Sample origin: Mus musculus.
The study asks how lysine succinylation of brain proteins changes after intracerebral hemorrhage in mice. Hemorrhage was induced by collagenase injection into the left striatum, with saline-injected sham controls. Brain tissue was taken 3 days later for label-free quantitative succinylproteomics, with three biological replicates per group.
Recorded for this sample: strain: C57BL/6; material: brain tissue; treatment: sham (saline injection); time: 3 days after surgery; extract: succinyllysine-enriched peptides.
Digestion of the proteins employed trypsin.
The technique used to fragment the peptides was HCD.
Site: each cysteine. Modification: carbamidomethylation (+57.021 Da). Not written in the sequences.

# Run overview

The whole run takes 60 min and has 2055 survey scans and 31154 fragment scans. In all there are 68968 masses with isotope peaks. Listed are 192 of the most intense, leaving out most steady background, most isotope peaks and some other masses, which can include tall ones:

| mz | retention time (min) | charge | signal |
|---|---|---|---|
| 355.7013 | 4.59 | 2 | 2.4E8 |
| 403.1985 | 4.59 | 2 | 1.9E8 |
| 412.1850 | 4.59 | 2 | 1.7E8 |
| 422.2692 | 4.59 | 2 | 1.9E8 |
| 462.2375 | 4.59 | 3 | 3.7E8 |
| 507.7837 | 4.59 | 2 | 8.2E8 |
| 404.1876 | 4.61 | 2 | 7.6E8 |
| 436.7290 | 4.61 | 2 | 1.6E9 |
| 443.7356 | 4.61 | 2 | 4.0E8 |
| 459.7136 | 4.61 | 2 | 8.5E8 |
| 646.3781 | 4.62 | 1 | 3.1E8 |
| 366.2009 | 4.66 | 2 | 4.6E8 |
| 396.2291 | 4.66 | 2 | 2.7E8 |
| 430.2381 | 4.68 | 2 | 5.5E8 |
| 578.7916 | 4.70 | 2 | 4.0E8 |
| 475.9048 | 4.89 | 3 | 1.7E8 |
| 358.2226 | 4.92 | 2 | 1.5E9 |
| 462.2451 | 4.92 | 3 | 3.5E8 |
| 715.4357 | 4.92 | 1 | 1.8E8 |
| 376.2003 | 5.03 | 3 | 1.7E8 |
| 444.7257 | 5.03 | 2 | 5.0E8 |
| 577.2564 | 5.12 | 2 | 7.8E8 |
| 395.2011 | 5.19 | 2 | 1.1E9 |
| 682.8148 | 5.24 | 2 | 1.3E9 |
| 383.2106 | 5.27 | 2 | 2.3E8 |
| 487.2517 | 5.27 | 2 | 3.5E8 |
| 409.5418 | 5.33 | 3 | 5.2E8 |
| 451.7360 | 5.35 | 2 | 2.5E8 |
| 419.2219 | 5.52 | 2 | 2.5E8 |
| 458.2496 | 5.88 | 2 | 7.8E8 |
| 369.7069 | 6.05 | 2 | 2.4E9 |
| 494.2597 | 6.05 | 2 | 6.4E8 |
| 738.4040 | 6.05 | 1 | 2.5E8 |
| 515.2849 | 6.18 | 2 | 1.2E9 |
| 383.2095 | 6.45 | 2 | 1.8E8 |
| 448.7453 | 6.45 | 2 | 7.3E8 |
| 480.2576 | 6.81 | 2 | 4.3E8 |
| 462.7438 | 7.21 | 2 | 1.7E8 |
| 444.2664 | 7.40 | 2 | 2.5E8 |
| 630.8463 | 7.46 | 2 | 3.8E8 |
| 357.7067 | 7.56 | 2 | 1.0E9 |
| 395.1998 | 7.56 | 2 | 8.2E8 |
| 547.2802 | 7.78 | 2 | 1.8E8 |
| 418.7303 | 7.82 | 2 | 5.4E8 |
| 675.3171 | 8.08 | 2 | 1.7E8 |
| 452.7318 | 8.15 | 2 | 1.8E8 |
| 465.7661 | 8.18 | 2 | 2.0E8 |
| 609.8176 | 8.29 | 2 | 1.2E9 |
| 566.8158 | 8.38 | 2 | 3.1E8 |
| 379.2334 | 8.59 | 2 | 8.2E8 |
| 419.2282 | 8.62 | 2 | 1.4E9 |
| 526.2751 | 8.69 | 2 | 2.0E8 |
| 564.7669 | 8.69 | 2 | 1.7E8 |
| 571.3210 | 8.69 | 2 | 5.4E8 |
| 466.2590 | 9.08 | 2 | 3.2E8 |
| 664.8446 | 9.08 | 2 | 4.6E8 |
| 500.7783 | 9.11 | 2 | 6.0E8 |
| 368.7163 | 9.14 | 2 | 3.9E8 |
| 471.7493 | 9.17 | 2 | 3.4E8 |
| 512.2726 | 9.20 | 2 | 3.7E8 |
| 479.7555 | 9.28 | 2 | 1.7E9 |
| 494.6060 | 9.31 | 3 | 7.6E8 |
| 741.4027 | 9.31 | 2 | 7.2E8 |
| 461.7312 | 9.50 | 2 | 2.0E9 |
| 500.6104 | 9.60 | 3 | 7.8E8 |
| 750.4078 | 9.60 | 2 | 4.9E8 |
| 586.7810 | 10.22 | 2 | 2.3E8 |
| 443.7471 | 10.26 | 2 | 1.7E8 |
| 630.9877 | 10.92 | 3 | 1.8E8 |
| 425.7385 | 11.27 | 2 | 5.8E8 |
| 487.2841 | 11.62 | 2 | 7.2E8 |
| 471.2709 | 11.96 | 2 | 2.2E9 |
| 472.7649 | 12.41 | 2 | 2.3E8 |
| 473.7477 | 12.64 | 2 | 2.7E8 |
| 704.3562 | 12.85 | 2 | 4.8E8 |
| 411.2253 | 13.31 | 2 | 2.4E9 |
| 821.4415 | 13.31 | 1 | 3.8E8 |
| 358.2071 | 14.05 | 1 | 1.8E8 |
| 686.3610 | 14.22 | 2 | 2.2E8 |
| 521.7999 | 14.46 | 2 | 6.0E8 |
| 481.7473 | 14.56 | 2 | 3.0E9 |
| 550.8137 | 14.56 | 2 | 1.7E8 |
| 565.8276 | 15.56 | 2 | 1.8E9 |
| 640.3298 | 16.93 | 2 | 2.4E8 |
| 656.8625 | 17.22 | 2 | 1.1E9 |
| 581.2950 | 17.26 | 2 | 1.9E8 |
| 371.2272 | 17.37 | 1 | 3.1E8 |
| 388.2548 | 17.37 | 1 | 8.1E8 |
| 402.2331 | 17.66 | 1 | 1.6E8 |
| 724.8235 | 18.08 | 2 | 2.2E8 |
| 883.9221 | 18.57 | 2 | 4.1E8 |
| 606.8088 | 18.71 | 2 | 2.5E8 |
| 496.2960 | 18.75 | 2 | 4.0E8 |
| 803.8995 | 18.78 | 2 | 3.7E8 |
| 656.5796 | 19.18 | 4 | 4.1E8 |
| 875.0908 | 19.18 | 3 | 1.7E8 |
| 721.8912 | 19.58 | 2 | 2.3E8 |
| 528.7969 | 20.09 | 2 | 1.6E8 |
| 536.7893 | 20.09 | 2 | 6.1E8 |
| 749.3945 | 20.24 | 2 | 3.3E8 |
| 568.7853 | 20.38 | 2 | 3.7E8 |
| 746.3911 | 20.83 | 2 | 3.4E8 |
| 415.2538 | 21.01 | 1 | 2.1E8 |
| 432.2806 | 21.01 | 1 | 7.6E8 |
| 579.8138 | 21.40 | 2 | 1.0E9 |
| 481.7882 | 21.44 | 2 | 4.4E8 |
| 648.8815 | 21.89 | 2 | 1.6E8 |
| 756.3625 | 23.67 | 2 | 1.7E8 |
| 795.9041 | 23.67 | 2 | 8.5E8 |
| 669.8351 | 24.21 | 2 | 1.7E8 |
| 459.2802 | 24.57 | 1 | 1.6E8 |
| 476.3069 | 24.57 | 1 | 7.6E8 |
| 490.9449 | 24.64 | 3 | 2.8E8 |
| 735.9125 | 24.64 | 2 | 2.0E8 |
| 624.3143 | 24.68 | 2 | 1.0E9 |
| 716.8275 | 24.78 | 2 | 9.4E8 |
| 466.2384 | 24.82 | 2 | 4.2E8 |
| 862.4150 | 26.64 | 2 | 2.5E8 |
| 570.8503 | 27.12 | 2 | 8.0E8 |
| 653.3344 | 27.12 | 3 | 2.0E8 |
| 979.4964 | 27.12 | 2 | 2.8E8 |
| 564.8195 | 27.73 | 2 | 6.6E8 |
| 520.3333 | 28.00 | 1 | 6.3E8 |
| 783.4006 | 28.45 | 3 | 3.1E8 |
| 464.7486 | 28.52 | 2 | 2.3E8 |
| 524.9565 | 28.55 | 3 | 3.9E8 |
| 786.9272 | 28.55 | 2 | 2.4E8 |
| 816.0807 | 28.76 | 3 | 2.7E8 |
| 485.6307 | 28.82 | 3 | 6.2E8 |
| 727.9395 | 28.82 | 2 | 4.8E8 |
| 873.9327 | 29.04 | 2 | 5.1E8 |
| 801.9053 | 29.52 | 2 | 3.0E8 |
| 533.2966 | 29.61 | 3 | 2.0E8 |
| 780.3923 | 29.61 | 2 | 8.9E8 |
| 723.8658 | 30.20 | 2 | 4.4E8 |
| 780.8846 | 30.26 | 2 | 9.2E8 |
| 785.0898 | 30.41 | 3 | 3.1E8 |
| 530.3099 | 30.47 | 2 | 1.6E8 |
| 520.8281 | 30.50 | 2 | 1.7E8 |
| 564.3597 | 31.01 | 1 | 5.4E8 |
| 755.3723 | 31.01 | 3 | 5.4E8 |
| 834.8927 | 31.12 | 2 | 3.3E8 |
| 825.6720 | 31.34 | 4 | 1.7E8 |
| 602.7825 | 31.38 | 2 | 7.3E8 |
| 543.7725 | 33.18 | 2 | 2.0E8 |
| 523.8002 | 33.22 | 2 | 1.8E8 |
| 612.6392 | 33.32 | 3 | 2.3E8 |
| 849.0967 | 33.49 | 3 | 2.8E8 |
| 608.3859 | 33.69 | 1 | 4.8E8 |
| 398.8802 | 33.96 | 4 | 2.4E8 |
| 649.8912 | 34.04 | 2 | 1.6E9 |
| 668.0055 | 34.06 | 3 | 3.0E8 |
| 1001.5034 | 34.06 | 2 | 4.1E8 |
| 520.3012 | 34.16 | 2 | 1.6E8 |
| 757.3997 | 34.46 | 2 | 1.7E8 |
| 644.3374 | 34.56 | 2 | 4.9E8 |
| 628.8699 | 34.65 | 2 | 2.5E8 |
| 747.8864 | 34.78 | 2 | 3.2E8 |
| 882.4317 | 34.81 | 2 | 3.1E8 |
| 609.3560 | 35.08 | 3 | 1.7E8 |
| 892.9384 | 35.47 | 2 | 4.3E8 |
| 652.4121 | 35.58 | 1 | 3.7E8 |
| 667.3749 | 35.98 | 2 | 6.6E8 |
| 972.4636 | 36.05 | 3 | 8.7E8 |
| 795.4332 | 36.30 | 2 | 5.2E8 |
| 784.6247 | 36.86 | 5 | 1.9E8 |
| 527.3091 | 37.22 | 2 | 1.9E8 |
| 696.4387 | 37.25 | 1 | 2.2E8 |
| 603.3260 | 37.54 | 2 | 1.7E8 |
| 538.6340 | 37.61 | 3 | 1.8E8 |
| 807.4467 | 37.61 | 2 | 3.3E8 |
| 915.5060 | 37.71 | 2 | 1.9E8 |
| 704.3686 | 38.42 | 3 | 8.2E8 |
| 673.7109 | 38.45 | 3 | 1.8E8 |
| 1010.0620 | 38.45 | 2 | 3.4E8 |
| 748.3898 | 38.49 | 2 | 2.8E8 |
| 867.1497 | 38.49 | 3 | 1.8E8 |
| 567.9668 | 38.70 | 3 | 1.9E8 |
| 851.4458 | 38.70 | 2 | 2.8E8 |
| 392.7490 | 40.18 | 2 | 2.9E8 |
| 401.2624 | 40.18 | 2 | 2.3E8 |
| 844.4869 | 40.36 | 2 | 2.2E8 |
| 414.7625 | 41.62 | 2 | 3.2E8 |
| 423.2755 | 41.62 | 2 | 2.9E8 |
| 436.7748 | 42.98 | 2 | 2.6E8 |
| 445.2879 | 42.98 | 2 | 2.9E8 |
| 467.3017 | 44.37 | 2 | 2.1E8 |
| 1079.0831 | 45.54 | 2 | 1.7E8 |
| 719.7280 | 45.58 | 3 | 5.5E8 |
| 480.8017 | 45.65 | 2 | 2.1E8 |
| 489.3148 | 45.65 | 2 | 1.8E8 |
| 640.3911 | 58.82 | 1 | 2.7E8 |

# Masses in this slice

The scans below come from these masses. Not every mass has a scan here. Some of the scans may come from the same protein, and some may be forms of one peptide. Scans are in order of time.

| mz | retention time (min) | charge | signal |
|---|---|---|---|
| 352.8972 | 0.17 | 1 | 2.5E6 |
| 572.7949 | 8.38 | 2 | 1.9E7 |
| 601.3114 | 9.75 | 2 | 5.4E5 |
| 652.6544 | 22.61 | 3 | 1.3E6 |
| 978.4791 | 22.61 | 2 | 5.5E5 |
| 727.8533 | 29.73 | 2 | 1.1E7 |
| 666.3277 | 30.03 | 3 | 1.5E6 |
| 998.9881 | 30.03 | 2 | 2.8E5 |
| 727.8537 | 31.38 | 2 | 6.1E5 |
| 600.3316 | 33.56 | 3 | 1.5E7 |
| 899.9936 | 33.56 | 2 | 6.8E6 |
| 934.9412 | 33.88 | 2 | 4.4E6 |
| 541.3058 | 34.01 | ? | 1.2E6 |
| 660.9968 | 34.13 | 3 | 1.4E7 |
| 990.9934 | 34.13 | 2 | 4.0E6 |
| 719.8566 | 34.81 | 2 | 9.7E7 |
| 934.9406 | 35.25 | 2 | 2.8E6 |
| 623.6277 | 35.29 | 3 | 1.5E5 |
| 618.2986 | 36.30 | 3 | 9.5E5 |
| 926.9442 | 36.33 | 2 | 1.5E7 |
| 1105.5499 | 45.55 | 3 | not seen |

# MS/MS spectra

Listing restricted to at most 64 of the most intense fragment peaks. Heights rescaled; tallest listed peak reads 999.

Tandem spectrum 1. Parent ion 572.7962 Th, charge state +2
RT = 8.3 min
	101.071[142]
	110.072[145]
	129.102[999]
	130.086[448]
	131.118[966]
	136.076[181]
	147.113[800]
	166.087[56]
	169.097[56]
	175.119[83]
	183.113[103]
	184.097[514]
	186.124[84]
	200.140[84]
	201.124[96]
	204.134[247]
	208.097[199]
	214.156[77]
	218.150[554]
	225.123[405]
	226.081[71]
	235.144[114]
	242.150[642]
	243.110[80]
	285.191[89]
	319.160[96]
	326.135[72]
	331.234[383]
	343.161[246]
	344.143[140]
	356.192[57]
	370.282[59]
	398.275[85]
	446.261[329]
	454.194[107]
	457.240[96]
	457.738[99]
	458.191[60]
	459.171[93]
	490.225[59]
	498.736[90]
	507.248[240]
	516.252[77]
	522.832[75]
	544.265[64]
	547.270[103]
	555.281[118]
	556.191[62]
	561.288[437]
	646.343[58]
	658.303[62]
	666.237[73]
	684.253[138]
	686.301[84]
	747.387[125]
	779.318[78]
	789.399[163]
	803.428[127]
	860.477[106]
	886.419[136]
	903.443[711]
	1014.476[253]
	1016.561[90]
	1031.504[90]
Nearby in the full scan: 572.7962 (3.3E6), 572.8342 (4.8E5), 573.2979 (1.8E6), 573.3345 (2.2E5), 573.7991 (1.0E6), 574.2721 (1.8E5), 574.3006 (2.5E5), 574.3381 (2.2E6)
Sequence: IQNK[Succinyl]DDLAK - 90%
From: Succinate-semialdehyde dehydrogenase, mitochondrial (Aldh5a1, Q8BWF0)
Assigned peaks: 101.071: Q immonium, 129.102: y1-H2O, 130.086: y1-NH3, 147.113: y1, 200.140: y2-H2O, 201.124: y2-NH3, 214.156: a2, 218.150: y2, 225.123: b2-NH3, 242.150: b2, 243.110: int(QN), 331.234: y3, 343.161: int(NK[Succinyl]), 344.143: int(K[Succinyl]D), 356.192: b3, 446.261: y4, 458.191: int(NK[Succinyl]D), 459.171: int(K[Succinyl]DD), 507.248: y8-H2O(2+), 516.252: y8(2+), 544.265: y5-NH3, 561.288: y5, 789.399: y6, 886.419: y7-NH3, 903.443: y7, 1014.476: y8-NH3, 1031.504: y8

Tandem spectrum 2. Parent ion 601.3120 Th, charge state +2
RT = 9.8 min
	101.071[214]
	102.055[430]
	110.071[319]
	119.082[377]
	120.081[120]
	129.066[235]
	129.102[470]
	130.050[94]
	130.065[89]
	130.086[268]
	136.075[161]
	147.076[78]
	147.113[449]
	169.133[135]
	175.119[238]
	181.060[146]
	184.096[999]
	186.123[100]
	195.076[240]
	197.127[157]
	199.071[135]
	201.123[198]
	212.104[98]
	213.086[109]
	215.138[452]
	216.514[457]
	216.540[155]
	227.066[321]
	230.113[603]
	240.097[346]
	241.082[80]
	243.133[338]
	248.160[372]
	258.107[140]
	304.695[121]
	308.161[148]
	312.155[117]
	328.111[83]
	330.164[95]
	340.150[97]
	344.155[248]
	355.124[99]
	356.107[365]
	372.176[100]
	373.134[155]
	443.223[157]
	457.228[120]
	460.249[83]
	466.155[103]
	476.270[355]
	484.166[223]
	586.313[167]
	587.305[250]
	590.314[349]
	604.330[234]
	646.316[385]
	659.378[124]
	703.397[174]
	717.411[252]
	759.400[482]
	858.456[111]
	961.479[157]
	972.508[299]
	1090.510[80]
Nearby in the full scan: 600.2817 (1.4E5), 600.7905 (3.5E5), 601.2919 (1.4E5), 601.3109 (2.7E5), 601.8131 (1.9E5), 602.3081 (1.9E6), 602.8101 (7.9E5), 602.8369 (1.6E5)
Sequence: TQNVLGEK[Succinyl]GR - 99%
From: Small ribosomal subunit protein uS3 (Rps3, P62908)
Assigned peaks: 101.071: Q immonium, 102.055: E immonium, 175.119: y1, 212.104: b2-H2O, 213.086: b2-NH3, 230.113: b2, 344.155: b3, 443.223: b4, 460.249: y3, 646.316: y5, 759.400: y6, 858.456: y7, 972.508: y8

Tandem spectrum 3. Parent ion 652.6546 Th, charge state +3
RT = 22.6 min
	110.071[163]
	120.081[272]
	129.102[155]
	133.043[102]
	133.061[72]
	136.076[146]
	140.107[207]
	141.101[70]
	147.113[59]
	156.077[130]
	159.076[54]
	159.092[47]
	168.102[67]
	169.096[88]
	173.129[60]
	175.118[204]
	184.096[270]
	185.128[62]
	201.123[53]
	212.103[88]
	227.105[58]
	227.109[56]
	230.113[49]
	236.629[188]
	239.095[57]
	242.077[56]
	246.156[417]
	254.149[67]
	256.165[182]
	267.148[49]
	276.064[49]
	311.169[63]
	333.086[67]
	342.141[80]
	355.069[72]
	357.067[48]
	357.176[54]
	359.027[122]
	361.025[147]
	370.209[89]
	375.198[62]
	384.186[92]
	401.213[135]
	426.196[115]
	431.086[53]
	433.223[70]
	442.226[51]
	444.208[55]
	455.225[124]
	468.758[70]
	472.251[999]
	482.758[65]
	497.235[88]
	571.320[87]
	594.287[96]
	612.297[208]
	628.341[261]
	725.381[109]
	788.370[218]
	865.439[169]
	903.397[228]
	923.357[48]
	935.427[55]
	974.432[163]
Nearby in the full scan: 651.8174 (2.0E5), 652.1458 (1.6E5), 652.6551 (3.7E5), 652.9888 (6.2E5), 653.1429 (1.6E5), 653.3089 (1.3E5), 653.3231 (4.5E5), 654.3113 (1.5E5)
Sequence: PASGAK[Succinyl]LGTVADCGVPEAR - 90%
From: Succinate-semialdehyde dehydrogenase, mitochondrial (Aldh5a1, Q8BWF0)
Assigned peaks: 133.043: C(cam) immonium, 141.101: a2, 159.076: int(AS), 169.096: b2, 173.129: int(TV-CO), 175.118: y1, 201.123: int(TV), 236.629: y4(2+), 246.156: y2, 254.149: int(GVP), 276.064: int(DC), 333.086: int(DCG), 357.176: int(GAK[Succinyl]), 375.198: y3, 384.186: b5, 433.223: b9-H2O(2+), 442.226: b9(2+), 444.208: int(SGAK[Succinyl]), 455.225: y4-NH3, 472.251: y4, 482.758: b10-H2O(2+), 571.320: y5, 594.287: b6-H2O, 612.297: b6, 628.341: y6, 725.381: b7, 788.370: y7, 865.439: b9-H2O, 903.397: y8, 974.432: y9

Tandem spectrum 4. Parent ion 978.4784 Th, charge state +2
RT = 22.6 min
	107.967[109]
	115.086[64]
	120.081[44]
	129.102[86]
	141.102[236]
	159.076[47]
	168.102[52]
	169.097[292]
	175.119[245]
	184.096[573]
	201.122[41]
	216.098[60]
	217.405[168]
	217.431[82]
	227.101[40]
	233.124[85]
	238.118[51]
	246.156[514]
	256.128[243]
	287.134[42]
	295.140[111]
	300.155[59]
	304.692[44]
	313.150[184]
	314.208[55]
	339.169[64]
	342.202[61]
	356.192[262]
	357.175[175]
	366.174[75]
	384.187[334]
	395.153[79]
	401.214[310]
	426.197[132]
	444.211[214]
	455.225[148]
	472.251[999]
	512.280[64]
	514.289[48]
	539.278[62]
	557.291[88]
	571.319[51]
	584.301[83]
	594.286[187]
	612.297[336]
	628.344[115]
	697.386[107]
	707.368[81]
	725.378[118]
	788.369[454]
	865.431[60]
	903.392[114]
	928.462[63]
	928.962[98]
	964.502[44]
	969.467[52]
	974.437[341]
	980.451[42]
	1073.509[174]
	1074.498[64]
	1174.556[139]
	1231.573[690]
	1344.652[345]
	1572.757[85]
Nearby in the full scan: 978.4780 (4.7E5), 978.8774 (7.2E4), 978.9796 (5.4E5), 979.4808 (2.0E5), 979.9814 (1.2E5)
The same neutral mass as scan 3, at another charge and at about the same time. Recurring here: that scan's y1, y2, y4, y5, y6, y7, y8 and y9.
Sequence: PASGAK[Succinyl]LGTVADCGVPEAR - 90%
From: Succinate-semialdehyde dehydrogenase, mitochondrial (Aldh5a1, Q8BWF0)
Assigned peaks: 141.102: a2, 159.076: int(AS), 169.097: b2, 175.119: y1, 201.122: int(TV), 216.098: int(ASG), 227.101: int(PE), 238.118: b3-H2O, 246.156: y2, 256.128: b3, 287.134: int(ASGA), 295.140: b4-H2O, 300.155: int(AK[Succinyl]), 313.150: b4, 314.208: int(K[Succinyl]L-CO), 342.202: int(K[Succinyl]L), 356.192: a5, 357.175: int(GAK[Succinyl]), 366.174: b5-H2O, 384.187: b5, 444.211: int(SGAK[Succinyl]), 455.225: y4-NH3, 472.251: y4, 571.319: y5, 584.301: a6, 594.286: b6-H2O, 612.297: b6, 628.344: y6, 697.386: a7, 707.368: b7-H2O, 725.378: b7, 788.369: y7, 865.431: b9-H2O, 903.392: y8, 964.502: b10-H2O, 969.467: precursor-H2O(2+), 974.437: y9, 1073.509: y10, 1174.556: y11, 1231.573: y12, 1344.652: y13, 1572.757: y14

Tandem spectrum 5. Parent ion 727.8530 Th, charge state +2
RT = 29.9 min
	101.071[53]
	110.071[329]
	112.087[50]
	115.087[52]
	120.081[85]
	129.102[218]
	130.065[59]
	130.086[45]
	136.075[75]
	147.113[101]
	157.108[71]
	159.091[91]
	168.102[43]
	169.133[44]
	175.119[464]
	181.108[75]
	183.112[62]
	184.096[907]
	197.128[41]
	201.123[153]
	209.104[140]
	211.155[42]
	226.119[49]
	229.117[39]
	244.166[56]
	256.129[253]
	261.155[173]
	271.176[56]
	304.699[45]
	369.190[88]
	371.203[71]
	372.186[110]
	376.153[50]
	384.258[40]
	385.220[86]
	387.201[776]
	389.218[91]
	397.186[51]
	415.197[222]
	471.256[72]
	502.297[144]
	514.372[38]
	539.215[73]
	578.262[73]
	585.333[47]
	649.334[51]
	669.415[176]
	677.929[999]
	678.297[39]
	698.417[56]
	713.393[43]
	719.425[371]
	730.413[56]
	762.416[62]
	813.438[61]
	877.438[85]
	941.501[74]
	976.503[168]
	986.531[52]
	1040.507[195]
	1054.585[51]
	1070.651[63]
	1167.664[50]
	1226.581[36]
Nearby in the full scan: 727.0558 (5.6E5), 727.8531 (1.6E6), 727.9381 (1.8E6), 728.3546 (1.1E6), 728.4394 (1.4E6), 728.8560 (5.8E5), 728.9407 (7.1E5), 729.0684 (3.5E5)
Sequence: K[Succinyl]WYDLM[Oxidation]IQNK - 99%
From: Succinate-semialdehyde dehydrogenase, mitochondrial (Aldh5a1, Q8BWF0)
Assigned peaks: 101.071: Q immonium, 129.102: y1-H2O, 130.086: y1-NH3, 136.075: Y immonium, 147.113: y1, 159.091: W immonium, 201.123: a1, 261.155: y2, 371.203: y3-H2O, 372.186: y3-NH3, 376.153: int(DLM[Oxidation]), 387.201: a2, 389.218: y3, 397.186: b2-H2O, 415.197: b2, 502.297: y4, 539.215: int(YDLM[Oxidation]), 578.262: b3, 585.333: y5-CH4SO, 649.334: y5, 698.417: y6-CH4SO, 762.416: y6, 877.438: y7, 976.503: y8-CH4SO, 1040.507: y8, 1226.581: y9

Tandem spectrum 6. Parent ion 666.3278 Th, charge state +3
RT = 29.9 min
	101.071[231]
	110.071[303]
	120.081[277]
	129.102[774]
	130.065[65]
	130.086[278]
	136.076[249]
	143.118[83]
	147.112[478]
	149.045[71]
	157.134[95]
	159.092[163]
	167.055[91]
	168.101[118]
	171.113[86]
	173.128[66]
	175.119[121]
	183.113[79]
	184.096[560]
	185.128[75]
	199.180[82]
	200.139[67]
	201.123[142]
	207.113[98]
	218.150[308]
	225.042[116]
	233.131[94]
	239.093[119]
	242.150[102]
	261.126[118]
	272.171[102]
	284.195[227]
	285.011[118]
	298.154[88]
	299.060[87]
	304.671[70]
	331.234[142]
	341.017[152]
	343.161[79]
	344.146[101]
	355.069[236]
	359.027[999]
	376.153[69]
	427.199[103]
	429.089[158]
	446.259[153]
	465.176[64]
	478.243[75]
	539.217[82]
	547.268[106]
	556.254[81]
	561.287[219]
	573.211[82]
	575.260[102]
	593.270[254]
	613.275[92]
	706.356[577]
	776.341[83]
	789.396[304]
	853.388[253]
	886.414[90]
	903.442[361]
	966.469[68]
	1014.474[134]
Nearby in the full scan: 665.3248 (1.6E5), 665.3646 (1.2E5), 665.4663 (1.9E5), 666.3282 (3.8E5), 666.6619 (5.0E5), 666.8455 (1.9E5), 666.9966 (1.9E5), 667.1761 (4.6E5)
Compared with scan 1, the neutral mass is about 852.38 Da heavier. The peaks in common include scan 1's y1, y2, y3, y4, y5, y6 and y7.
Sequence: KWYDLM[Oxidation]IQNK[Succinyl]DDLAK - 99%
From: Succinate-semialdehyde dehydrogenase, mitochondrial (Aldh5a1, Q8BWF0)
Assigned peaks: 101.071: Q immonium, 129.102: y1-H2O, 130.086: y1-NH3, 136.076: Y immonium, 147.112: y1, 159.092: W immonium, 200.139: y2-H2O, 201.123: y2-NH3, 218.150: y2, 298.154: b2-NH3, 331.234: y3, 344.146: int(DDL), 376.153: int(DLM[Oxidation]), 427.199: b6(2+), 446.259: y4, 465.176: int(WYD), 478.243: b3, 539.217: int(YDLM[Oxidation]), 561.287: y5, 573.211: int(NK[Succinyl]DD), 575.260: b4-H2O, 593.270: b4, 706.356: b5, 789.396: y6, 853.388: b6, 886.414: y7-NH3, 903.442: y7, 966.469: b7, 1014.474: y8-NH3

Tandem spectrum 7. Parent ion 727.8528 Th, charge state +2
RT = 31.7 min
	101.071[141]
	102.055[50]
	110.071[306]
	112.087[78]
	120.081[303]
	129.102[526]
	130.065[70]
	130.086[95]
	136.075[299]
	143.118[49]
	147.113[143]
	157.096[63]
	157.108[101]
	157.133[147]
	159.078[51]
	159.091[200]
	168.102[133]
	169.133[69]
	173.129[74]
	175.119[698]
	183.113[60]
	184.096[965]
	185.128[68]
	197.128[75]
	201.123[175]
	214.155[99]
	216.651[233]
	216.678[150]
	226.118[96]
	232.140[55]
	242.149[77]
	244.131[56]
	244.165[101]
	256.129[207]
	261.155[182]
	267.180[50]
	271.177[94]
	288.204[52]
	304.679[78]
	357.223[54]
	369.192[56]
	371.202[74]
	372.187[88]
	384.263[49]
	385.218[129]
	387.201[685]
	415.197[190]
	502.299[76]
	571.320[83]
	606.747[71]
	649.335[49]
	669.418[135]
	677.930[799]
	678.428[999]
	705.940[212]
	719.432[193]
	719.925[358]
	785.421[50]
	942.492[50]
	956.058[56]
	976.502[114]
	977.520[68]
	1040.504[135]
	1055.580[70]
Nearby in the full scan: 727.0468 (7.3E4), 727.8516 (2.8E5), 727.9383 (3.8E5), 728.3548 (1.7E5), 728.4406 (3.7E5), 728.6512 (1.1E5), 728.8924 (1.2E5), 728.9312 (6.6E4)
The same precursor as scan 5, but 2 min later. Shared peaks include that scan's b2, y1, y2, y4, y5 and y8.
Sequence: K[Succinyl]WYDLM[Oxidation]IQNK - 99%
From: Succinate-semialdehyde dehydrogenase, mitochondrial (Aldh5a1, Q8BWF0)
Assigned peaks: 101.071: Q immonium, 129.102: y1-H2O, 130.086: y1-NH3, 136.075: Y immonium, 147.113: y1, 159.091: W immonium, 201.123: a1, 244.131: y2-NH3, 261.155: y2, 371.202: y3-H2O, 372.187: y3-NH3, 387.201: a2, 415.197: b2, 502.299: y4, 649.335: y5, 976.502: y8-CH4SO, 1040.504: y8

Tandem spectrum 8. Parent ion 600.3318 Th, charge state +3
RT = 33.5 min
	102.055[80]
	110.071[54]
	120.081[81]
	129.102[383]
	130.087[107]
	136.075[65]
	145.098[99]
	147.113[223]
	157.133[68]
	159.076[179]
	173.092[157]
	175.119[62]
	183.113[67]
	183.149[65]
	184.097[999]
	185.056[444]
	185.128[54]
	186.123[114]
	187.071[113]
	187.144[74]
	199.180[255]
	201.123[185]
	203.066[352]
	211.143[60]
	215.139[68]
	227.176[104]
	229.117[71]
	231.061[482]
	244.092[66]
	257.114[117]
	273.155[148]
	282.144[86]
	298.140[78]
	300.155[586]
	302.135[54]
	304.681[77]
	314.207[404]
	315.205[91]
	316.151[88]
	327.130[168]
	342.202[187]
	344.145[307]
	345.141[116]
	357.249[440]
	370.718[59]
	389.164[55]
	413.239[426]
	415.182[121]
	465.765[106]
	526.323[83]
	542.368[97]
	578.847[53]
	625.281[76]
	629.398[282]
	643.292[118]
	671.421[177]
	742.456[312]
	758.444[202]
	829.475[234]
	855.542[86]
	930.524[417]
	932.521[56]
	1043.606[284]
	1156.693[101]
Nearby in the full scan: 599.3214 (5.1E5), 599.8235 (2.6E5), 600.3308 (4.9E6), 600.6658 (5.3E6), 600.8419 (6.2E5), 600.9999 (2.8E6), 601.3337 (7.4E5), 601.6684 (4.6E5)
Sequence: DDLAK[Succinyl]IITAESGKPLK - 99%
From: Succinate-semialdehyde dehydrogenase, mitochondrial (Aldh5a1, Q8BWF0)
Assigned peaks: 102.055: E immonium, 129.102: y1-H2O, 130.087: y1-NH3, 147.113: y1, 203.066: a2, 231.061: b2, 273.155: int(SGK), 300.155: int(DLA), 302.135: int(TAE), 315.205: y6(2+), 316.151: a3, 344.145: b3, 345.141: int(AESG), 357.249: y3, 370.718: y7-H2O(2+), 389.164: int(TAES), 413.239: int(LAK[Succinyl]), 415.182: b4, 465.765: y9(2+), 526.323: int(LAK[Succinyl]I), 542.368: y5, 578.847: y11(2+), 625.281: b5-H2O, 629.398: y6, 643.292: b5, 758.444: y7, 829.475: y8, 930.524: y9, 1043.606: y10, 1156.693: y11

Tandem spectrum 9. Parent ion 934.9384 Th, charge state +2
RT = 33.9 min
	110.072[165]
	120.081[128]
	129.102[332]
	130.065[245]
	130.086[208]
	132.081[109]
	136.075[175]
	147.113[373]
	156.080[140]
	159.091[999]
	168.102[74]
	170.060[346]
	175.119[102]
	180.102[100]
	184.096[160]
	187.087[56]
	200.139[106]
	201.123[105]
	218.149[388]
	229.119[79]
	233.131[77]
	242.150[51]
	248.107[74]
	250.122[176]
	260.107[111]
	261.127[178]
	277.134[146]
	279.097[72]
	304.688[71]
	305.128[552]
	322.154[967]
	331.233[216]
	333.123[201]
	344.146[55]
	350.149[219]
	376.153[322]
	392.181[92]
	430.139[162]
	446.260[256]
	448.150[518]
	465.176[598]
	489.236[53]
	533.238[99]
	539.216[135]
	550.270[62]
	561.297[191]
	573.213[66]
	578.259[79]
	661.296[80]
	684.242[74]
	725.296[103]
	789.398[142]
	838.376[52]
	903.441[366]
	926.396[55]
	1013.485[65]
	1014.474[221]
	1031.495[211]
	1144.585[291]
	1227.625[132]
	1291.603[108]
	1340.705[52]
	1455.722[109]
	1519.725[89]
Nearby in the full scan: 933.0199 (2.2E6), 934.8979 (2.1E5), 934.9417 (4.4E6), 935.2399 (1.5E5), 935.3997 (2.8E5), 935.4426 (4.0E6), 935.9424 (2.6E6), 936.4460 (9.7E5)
Against scan 6, this peptide measures about 128.10 Da lighter. Shared peaks include that scan's y1, y2, y3, y4, y6 and y7. Moved by the same mass: scan 6's b3 to 350.149 (b2 here), b4 to 465.176 (b3 here), b5 to 578.259 (b4 here), b6 to 725.296 (b5 here), b7 to 838.376 (b6 here).
Sequence: WYDLM[Oxidation]IQNK[Succinyl]DDLAK - 99%
From: Succinate-semialdehyde dehydrogenase, mitochondrial (Aldh5a1, Q8BWF0)
Assigned peaks: 129.102: y1-H2O, 130.086: y1-NH3, 136.075: Y immonium, 147.113: y1, 159.091: W immonium, 200.139: y2-H2O, 201.123: y2-NH3, 218.149: y2, 229.119: int(DL), 233.131: int(LM[Oxidation]-CO), 242.150: int(IQ), 261.127: int(LM[Oxidation]), 279.097: int(YD), 322.154: a2, 331.233: y3, 344.146: int(K[Succinyl]D), 350.149: b2, 376.153: int(DLM[Oxidation]), 392.181: int(YDL), 446.260: y4, 465.176: b3, 489.236: int(DLM[Oxidation]I), 539.216: int(YDLM[Oxidation]), 573.213: int(NK[Succinyl]DD), 578.259: b4, 661.296: b5-CH4SO, 725.296: b5, 789.398: y6, 838.376: b6, 903.441: y7, 1013.485: y8-H2O, 1014.474: y8-NH3, 1031.495: y8, 1144.585: y9, 1227.625: y10-CH4SO, 1340.705: y11-CH4SO, 1455.722: y12-CH4SO, 1519.725: y12

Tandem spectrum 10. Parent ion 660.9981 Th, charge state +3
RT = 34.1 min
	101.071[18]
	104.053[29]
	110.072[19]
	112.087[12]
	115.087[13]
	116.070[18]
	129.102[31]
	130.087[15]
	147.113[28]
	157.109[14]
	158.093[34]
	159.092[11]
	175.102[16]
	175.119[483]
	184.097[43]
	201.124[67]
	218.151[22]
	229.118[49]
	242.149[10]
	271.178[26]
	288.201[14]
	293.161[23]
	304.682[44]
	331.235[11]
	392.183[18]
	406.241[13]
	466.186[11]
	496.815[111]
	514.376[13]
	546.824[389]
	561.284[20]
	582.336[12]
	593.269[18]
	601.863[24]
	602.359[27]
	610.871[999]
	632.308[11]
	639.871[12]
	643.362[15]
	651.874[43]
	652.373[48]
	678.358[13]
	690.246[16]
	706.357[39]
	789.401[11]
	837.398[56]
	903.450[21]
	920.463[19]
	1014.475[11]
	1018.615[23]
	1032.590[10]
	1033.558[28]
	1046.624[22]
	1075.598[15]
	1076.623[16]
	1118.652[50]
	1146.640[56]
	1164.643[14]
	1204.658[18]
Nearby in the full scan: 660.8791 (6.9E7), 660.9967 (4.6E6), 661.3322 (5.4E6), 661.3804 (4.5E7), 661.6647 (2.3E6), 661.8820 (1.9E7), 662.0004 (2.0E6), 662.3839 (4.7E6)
Compared with scan 6, this peptide measures about 15.99 Da lighter. Shared peaks include scan 6's b4, b5, y1, y2, y3, y5, y6 and y7. Shifted by that mass: that scan's b6 to 837.398.
Sequence: KWYDLMIQNK[Succinyl]DDLAK - 90%
From: Succinate-semialdehyde dehydrogenase, mitochondrial (Aldh5a1, Q8BWF0)
Assigned peaks: 101.071: Q immonium, 104.053: M immonium, 129.102: y1-H2O, 130.087: y1-NH3, 147.113: y1, 158.093: b2(2+), 159.092: W immonium, 201.124: y2-NH3, 218.151: y2, 331.235: y3, 561.284: y5, 593.269: b4, 678.358: a5, 706.357: b5, 789.401: y6, 837.398: b6, 903.450: y7, 1014.475: y8-NH3

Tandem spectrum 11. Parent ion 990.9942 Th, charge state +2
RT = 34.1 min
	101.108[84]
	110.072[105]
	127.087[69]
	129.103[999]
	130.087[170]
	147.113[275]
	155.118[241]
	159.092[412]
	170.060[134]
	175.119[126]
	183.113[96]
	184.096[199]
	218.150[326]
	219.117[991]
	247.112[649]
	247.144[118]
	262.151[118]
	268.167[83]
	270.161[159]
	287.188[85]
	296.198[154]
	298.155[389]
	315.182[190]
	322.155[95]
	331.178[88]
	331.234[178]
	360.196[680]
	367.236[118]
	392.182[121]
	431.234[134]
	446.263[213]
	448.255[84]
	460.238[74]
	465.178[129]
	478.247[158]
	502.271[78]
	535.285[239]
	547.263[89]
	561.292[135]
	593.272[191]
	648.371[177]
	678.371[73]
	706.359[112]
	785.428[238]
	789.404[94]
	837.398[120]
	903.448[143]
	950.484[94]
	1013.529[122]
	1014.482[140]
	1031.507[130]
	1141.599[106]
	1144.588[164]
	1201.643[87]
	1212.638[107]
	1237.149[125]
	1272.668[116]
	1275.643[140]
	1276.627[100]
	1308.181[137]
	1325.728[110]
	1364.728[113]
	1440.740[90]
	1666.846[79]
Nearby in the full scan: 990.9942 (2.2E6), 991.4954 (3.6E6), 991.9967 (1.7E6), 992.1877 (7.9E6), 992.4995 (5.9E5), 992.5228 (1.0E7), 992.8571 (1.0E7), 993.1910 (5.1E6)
Same neutral mass as scan 10, at another charge and at about the same time. The peaks in common include scan 10's b5, b6, y1, y2, y3, y5, y6 and y7.
Sequence: KWYDLMIQNK[Succinyl]DDLAK - 99%
From: Succinate-semialdehyde dehydrogenase, mitochondrial (Aldh5a1, Q8BWF0)
Assigned peaks: 101.108: a1, 129.103: y1-H2O, 130.087: y1-NH3, 147.113: y1, 159.092: W immonium, 218.150: y2, 287.188: a2, 298.155: b2-NH3, 315.182: b2, 331.234: y3, 392.182: int(YDL), 446.263: y4, 460.238: b3-H2O, 465.178: int(WYD), 478.247: b3, 561.292: y5, 593.272: b4, 706.359: b5, 789.404: y6, 837.398: b6, 903.448: y7, 950.484: b7, 1014.482: y8-NH3, 1031.507: y8, 1144.588: y9, 1275.643: y10

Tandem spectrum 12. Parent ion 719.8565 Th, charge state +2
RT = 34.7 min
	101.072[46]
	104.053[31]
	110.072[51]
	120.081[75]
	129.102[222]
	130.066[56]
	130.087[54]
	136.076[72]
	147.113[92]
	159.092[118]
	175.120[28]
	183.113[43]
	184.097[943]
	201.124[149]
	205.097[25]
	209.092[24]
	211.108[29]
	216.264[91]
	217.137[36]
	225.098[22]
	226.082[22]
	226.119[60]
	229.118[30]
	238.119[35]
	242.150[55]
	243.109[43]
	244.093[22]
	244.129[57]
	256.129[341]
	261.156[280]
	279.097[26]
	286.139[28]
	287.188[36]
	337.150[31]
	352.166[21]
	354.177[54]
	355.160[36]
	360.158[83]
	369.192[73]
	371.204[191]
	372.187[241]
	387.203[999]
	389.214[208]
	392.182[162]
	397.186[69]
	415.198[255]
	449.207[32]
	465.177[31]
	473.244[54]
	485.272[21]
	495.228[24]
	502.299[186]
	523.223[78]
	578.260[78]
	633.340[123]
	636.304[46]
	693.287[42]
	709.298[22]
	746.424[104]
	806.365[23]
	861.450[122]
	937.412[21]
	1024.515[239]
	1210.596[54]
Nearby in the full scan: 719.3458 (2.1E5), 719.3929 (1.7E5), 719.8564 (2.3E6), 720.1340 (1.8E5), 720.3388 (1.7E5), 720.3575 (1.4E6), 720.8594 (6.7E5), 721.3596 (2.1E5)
Against scan 7, this peptide measures about 15.99 Da lighter. Shared peaks include scan 7's b2, y1, y2 and y4. Shifted by that mass: scan 7's y5 to 633.340, y8 to 1024.515.
Sequence: K[Succinyl]WYDLMIQNK - 99%
From: Succinate-semialdehyde dehydrogenase, mitochondrial (Aldh5a1, Q8BWF0)
Assigned peaks: 101.072: Q immonium, 104.053: M immonium, 129.102: y1-H2O, 130.087: y1-NH3, 136.076: Y immonium, 147.113: y1, 159.092: W immonium, 201.124: a1, 229.118: int(DL), 242.150: int(IQ), 243.109: int(QN), 244.129: y2-NH3, 261.156: y2, 279.097: int(YD), 360.158: int(DLM), 371.204: y3-H2O, 372.187: y3-NH3, 387.203: a2, 389.214: y3, 392.182: int(YDL), 397.186: b2-H2O, 415.198: b2, 465.177: int(WYD), 473.244: int(DLMI), 485.272: y4-NH3, 502.299: y4, 523.223: int(YDLM), 578.260: b3, 633.340: y5, 693.287: b4, 746.424: y6, 806.365: b5, 861.450: y7, 937.412: b6, 1024.515: y8, 1210.596: y9

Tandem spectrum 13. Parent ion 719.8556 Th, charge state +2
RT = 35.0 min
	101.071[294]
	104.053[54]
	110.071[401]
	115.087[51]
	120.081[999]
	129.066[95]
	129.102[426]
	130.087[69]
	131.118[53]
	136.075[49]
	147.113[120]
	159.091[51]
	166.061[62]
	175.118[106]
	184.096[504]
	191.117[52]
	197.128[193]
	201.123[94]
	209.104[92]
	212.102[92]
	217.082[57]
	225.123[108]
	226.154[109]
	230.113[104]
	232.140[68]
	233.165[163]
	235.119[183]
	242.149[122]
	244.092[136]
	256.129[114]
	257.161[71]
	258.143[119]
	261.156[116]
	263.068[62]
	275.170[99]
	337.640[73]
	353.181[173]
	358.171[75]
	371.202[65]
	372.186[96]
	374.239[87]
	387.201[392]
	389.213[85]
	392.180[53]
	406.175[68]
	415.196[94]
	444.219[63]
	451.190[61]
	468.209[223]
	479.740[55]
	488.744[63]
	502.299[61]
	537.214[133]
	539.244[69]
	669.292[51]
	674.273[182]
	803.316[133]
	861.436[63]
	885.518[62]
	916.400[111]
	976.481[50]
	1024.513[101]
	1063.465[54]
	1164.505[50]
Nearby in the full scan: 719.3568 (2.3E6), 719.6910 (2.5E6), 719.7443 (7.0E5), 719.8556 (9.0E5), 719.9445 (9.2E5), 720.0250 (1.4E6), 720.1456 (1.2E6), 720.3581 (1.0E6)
The same precursor as scan 12 and at about the same time. The peaks in common include scan 12's b2, y1, y2, y3, y4 and y8.
Sequence: K[Succinyl]WYDLMIQNK - 99%
From: Succinate-semialdehyde dehydrogenase, mitochondrial (Aldh5a1, Q8BWF0)
Assigned peaks: 101.071: Q immonium, 104.053: M immonium, 129.102: y1-H2O, 130.087: y1-NH3, 136.075: Y immonium, 147.113: y1, 159.091: W immonium, 201.123: a1, 261.156: y2, 371.202: y3-H2O, 372.186: y3-NH3, 387.201: a2, 389.213: y3, 415.196: b2, 502.299: y4, 1024.513: y8

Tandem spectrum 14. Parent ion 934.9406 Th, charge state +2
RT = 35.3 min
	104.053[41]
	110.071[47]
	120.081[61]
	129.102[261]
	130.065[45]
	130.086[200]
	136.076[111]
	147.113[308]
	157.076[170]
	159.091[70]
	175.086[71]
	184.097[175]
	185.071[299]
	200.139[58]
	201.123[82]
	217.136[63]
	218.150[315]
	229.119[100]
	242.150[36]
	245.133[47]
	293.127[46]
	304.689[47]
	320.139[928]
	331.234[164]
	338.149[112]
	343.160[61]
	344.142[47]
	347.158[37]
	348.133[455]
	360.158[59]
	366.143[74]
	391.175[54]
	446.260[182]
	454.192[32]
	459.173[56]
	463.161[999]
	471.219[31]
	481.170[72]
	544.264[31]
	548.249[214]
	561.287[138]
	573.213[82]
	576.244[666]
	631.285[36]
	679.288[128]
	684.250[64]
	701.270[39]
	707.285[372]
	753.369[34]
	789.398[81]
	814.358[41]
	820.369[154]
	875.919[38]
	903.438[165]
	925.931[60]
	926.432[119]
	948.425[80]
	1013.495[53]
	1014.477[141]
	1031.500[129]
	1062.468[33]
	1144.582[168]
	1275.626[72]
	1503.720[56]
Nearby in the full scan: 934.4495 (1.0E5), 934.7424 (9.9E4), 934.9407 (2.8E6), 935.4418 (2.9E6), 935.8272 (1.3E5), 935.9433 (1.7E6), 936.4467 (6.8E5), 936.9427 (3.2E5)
Same precursor as scan 9. A modification may sit on another residue here, which would move the fragments between the two sites. Recurring here: that scan's y1, y2, y3, y4, y6, y7, y8 and y9.
Sequence: W[Oxidation]YDLMIQNK[Succinyl]DDLAK - 99%
From: Succinate-semialdehyde dehydrogenase, mitochondrial (Aldh5a1, Q8BWF0)
Assigned peaks: 104.053: M immonium, 129.102: y1-H2O, 130.086: y1-NH3, 136.076: Y immonium, 147.113: y1, 159.091: W immonium, 175.086: a1, 200.139: y2-H2O, 201.123: y2-NH3, 217.136: int(LM-CO), 218.150: y2, 229.119: int(DL), 242.150: int(IQ), 245.133: int(LM), 331.234: y3, 338.149: a2, 343.160: int(NK[Succinyl]), 344.142: int(K[Succinyl]D), 348.133: b2-H2O, 360.158: int(DLM), 366.143: b2, 446.260: y4, 459.173: int(K[Succinyl]DD), 463.161: b3-H2O, 471.219: int(QNK[Succinyl]), 481.170: b3, 544.264: y5-NH3, 561.287: y5, 573.213: int(NK[Succinyl]DD), 576.244: b4-H2O, 707.285: b5-H2O, 789.398: y6, 820.369: b6-H2O, 903.438: y7, 925.931: precursor-H2O(2+), 926.432: precursor-NH3(2+), 948.425: b7-H2O, 1013.495: y8-H2O, 1014.477: y8-NH3, 1031.500: y8, 1062.468: b8-H2O, 1144.582: y9, 1275.626: y10, 1503.720: y12

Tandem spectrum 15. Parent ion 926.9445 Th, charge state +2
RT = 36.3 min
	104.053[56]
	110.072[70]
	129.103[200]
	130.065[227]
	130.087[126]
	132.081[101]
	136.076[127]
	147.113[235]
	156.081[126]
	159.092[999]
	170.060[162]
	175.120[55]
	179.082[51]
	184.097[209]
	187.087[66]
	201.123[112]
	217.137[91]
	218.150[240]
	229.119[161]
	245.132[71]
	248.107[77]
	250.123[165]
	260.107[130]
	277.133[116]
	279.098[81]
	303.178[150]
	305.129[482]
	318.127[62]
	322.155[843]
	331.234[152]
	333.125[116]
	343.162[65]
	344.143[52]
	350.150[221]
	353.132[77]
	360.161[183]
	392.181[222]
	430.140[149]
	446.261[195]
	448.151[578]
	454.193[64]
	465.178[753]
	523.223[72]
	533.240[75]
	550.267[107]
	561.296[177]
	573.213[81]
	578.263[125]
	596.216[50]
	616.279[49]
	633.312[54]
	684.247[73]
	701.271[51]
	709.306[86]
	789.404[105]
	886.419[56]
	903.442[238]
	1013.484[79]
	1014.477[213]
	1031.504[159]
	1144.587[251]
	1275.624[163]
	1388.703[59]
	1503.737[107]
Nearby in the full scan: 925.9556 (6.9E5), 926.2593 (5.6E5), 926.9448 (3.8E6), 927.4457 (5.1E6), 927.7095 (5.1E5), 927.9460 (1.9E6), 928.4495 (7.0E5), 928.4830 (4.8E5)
Against scan 9, the neutral mass is about 15.99 Da lighter. Shared peaks include scan 9's y1, y2, y3, y4, y6, y7, y8 and y9. Shifted by that mass: that scan's b5 to 709.306, y12 to 1503.737.
Sequence: WYDLMIQNK[Succinyl]DDLAK - 99%
From: Succinate-semialdehyde dehydrogenase, mitochondrial (Aldh5a1, Q8BWF0)
Assigned peaks: 104.053: M immonium, 129.103: y1-H2O, 130.087: y1-NH3, 136.076: Y immonium, 147.113: y1, 159.092: W immonium, 201.123: y2-NH3, 217.137: int(LM-CO), 218.150: y2, 229.119: int(DL), 245.132: int(LM), 279.098: int(YD), 322.155: a2, 331.234: y3, 343.162: int(NK[Succinyl]), 344.143: int(K[Succinyl]D), 350.150: b2, 360.161: int(DLM), 392.181: int(YDL), 446.261: y4, 465.178: b3, 523.223: int(YDLM), 550.267: a4, 573.213: int(NK[Succinyl]DD), 578.263: b4, 709.306: b5, 789.404: y6, 886.419: y7-NH3, 903.442: y7, 1013.484: y8-H2O, 1014.477: y8-NH3, 1031.504: y8, 1144.587: y9, 1275.624: y10, 1388.703: y11, 1503.737: y12

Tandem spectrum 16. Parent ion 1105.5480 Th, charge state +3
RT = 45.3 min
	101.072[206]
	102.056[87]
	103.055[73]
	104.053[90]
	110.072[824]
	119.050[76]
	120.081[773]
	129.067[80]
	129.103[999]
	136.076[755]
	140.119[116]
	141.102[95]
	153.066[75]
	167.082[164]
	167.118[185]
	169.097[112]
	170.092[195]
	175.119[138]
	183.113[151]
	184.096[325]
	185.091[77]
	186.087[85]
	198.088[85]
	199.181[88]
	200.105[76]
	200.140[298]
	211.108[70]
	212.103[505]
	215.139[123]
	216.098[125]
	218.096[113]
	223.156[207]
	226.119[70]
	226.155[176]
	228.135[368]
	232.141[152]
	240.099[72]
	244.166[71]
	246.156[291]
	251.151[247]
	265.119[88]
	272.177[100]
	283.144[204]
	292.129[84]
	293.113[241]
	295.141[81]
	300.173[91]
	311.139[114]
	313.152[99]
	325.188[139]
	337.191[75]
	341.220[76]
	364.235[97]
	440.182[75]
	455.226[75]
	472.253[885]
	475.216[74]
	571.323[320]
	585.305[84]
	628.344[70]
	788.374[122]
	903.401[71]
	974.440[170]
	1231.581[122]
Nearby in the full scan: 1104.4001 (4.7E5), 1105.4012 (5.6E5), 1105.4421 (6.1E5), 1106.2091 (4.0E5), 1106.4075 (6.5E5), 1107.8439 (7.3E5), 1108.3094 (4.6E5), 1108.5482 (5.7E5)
Sequence: WLPAPATFPVYDPASGAK[Succinyl]LGTVADCGVPEAR at M+1 - 40%; alternatively another sequence or form - 60%
From: Succinate-semialdehyde dehydrogenase, mitochondrial (Aldh5a1, Q8BWF0), if the peptide is right
Assigned peaks: 102.056: E immonium, 120.081: F immonium, 136.076: Y immonium, 175.119: y1, 198.088: int(ASG-H2O), 216.098: int(ASG), 246.156: y2, 272.177: a2, 300.173: b2, 313.152: int(PASG), 455.226: y4-NH3, 472.253: y4, 571.323: y5, 585.305: int(PAPATF), 628.344: y6, 788.374: y7, 903.401: y8, 974.440: y9, 1231.581: y12

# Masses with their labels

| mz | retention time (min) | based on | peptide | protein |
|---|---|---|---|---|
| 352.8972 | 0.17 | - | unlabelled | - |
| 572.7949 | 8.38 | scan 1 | IQNK[Succinyl]DDLAK | Aldh5a1 |
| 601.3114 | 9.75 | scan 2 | TQNVLGEK[Succinyl]GR | Rps3 |
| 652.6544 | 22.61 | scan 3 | PASGAK[Succinyl]LGTVADCGVPEAR | Aldh5a1 |
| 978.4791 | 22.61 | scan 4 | PASGAK[Succinyl]LGTVADCGVPEAR | Aldh5a1 |
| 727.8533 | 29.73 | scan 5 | K[Succinyl]WYDLM[Oxidation]IQNK | Aldh5a1 |
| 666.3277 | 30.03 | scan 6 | KWYDLM[Oxidation]IQNK[Succinyl]DDLAK | Aldh5a1 |
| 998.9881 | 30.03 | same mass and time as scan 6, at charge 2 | KWYDLM[Oxidation]IQNK[Succinyl]DDLAK | Aldh5a1 |
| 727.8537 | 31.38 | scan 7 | K[Succinyl]WYDLM[Oxidation]IQNK | Aldh5a1 |
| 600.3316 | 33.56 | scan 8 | DDLAK[Succinyl]IITAESGKPLK | Aldh5a1 |
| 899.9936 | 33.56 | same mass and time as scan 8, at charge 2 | DDLAK[Succinyl]IITAESGKPLK | Aldh5a1 |
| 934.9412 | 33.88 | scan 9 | WYDLM[Oxidation]IQNK[Succinyl]DDLAK | Aldh5a1 |
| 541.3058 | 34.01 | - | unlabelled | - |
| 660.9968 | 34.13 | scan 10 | KWYDLMIQNK[Succinyl]DDLAK | Aldh5a1 |
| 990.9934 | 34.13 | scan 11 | KWYDLMIQNK[Succinyl]DDLAK | Aldh5a1 |
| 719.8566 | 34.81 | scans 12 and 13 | K[Succinyl]WYDLMIQNK | Aldh5a1 |
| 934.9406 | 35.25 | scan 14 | W[Oxidation]YDLMIQNK[Succinyl]DDLAK | Aldh5a1 |
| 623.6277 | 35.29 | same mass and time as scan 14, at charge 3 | W[Oxidation]YDLMIQNK[Succinyl]DDLAK | Aldh5a1 |
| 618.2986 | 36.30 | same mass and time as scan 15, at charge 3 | WYDLMIQNK[Succinyl]DDLAK | Aldh5a1 |
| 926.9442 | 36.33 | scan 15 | WYDLMIQNK[Succinyl]DDLAK | Aldh5a1 |
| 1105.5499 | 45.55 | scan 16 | WLPAPATFPVYDPASGAK[Succinyl]LGTVADCGVPEAR at M+1 (only a guess) | Aldh5a1, if the peptide is right |

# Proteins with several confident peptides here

- Scans 1, 3, 4, 5, 6, 7, 8, 9, 10, 11, 12, 13, 14 and 15: 6 peptides of Succinate-semialdehyde dehydrogenase, mitochondrial (Aldh5a1, Q8BWF0). These scans cover residues 69-87 and 114-139 of its 523 residues. Scan 16 may belong here too.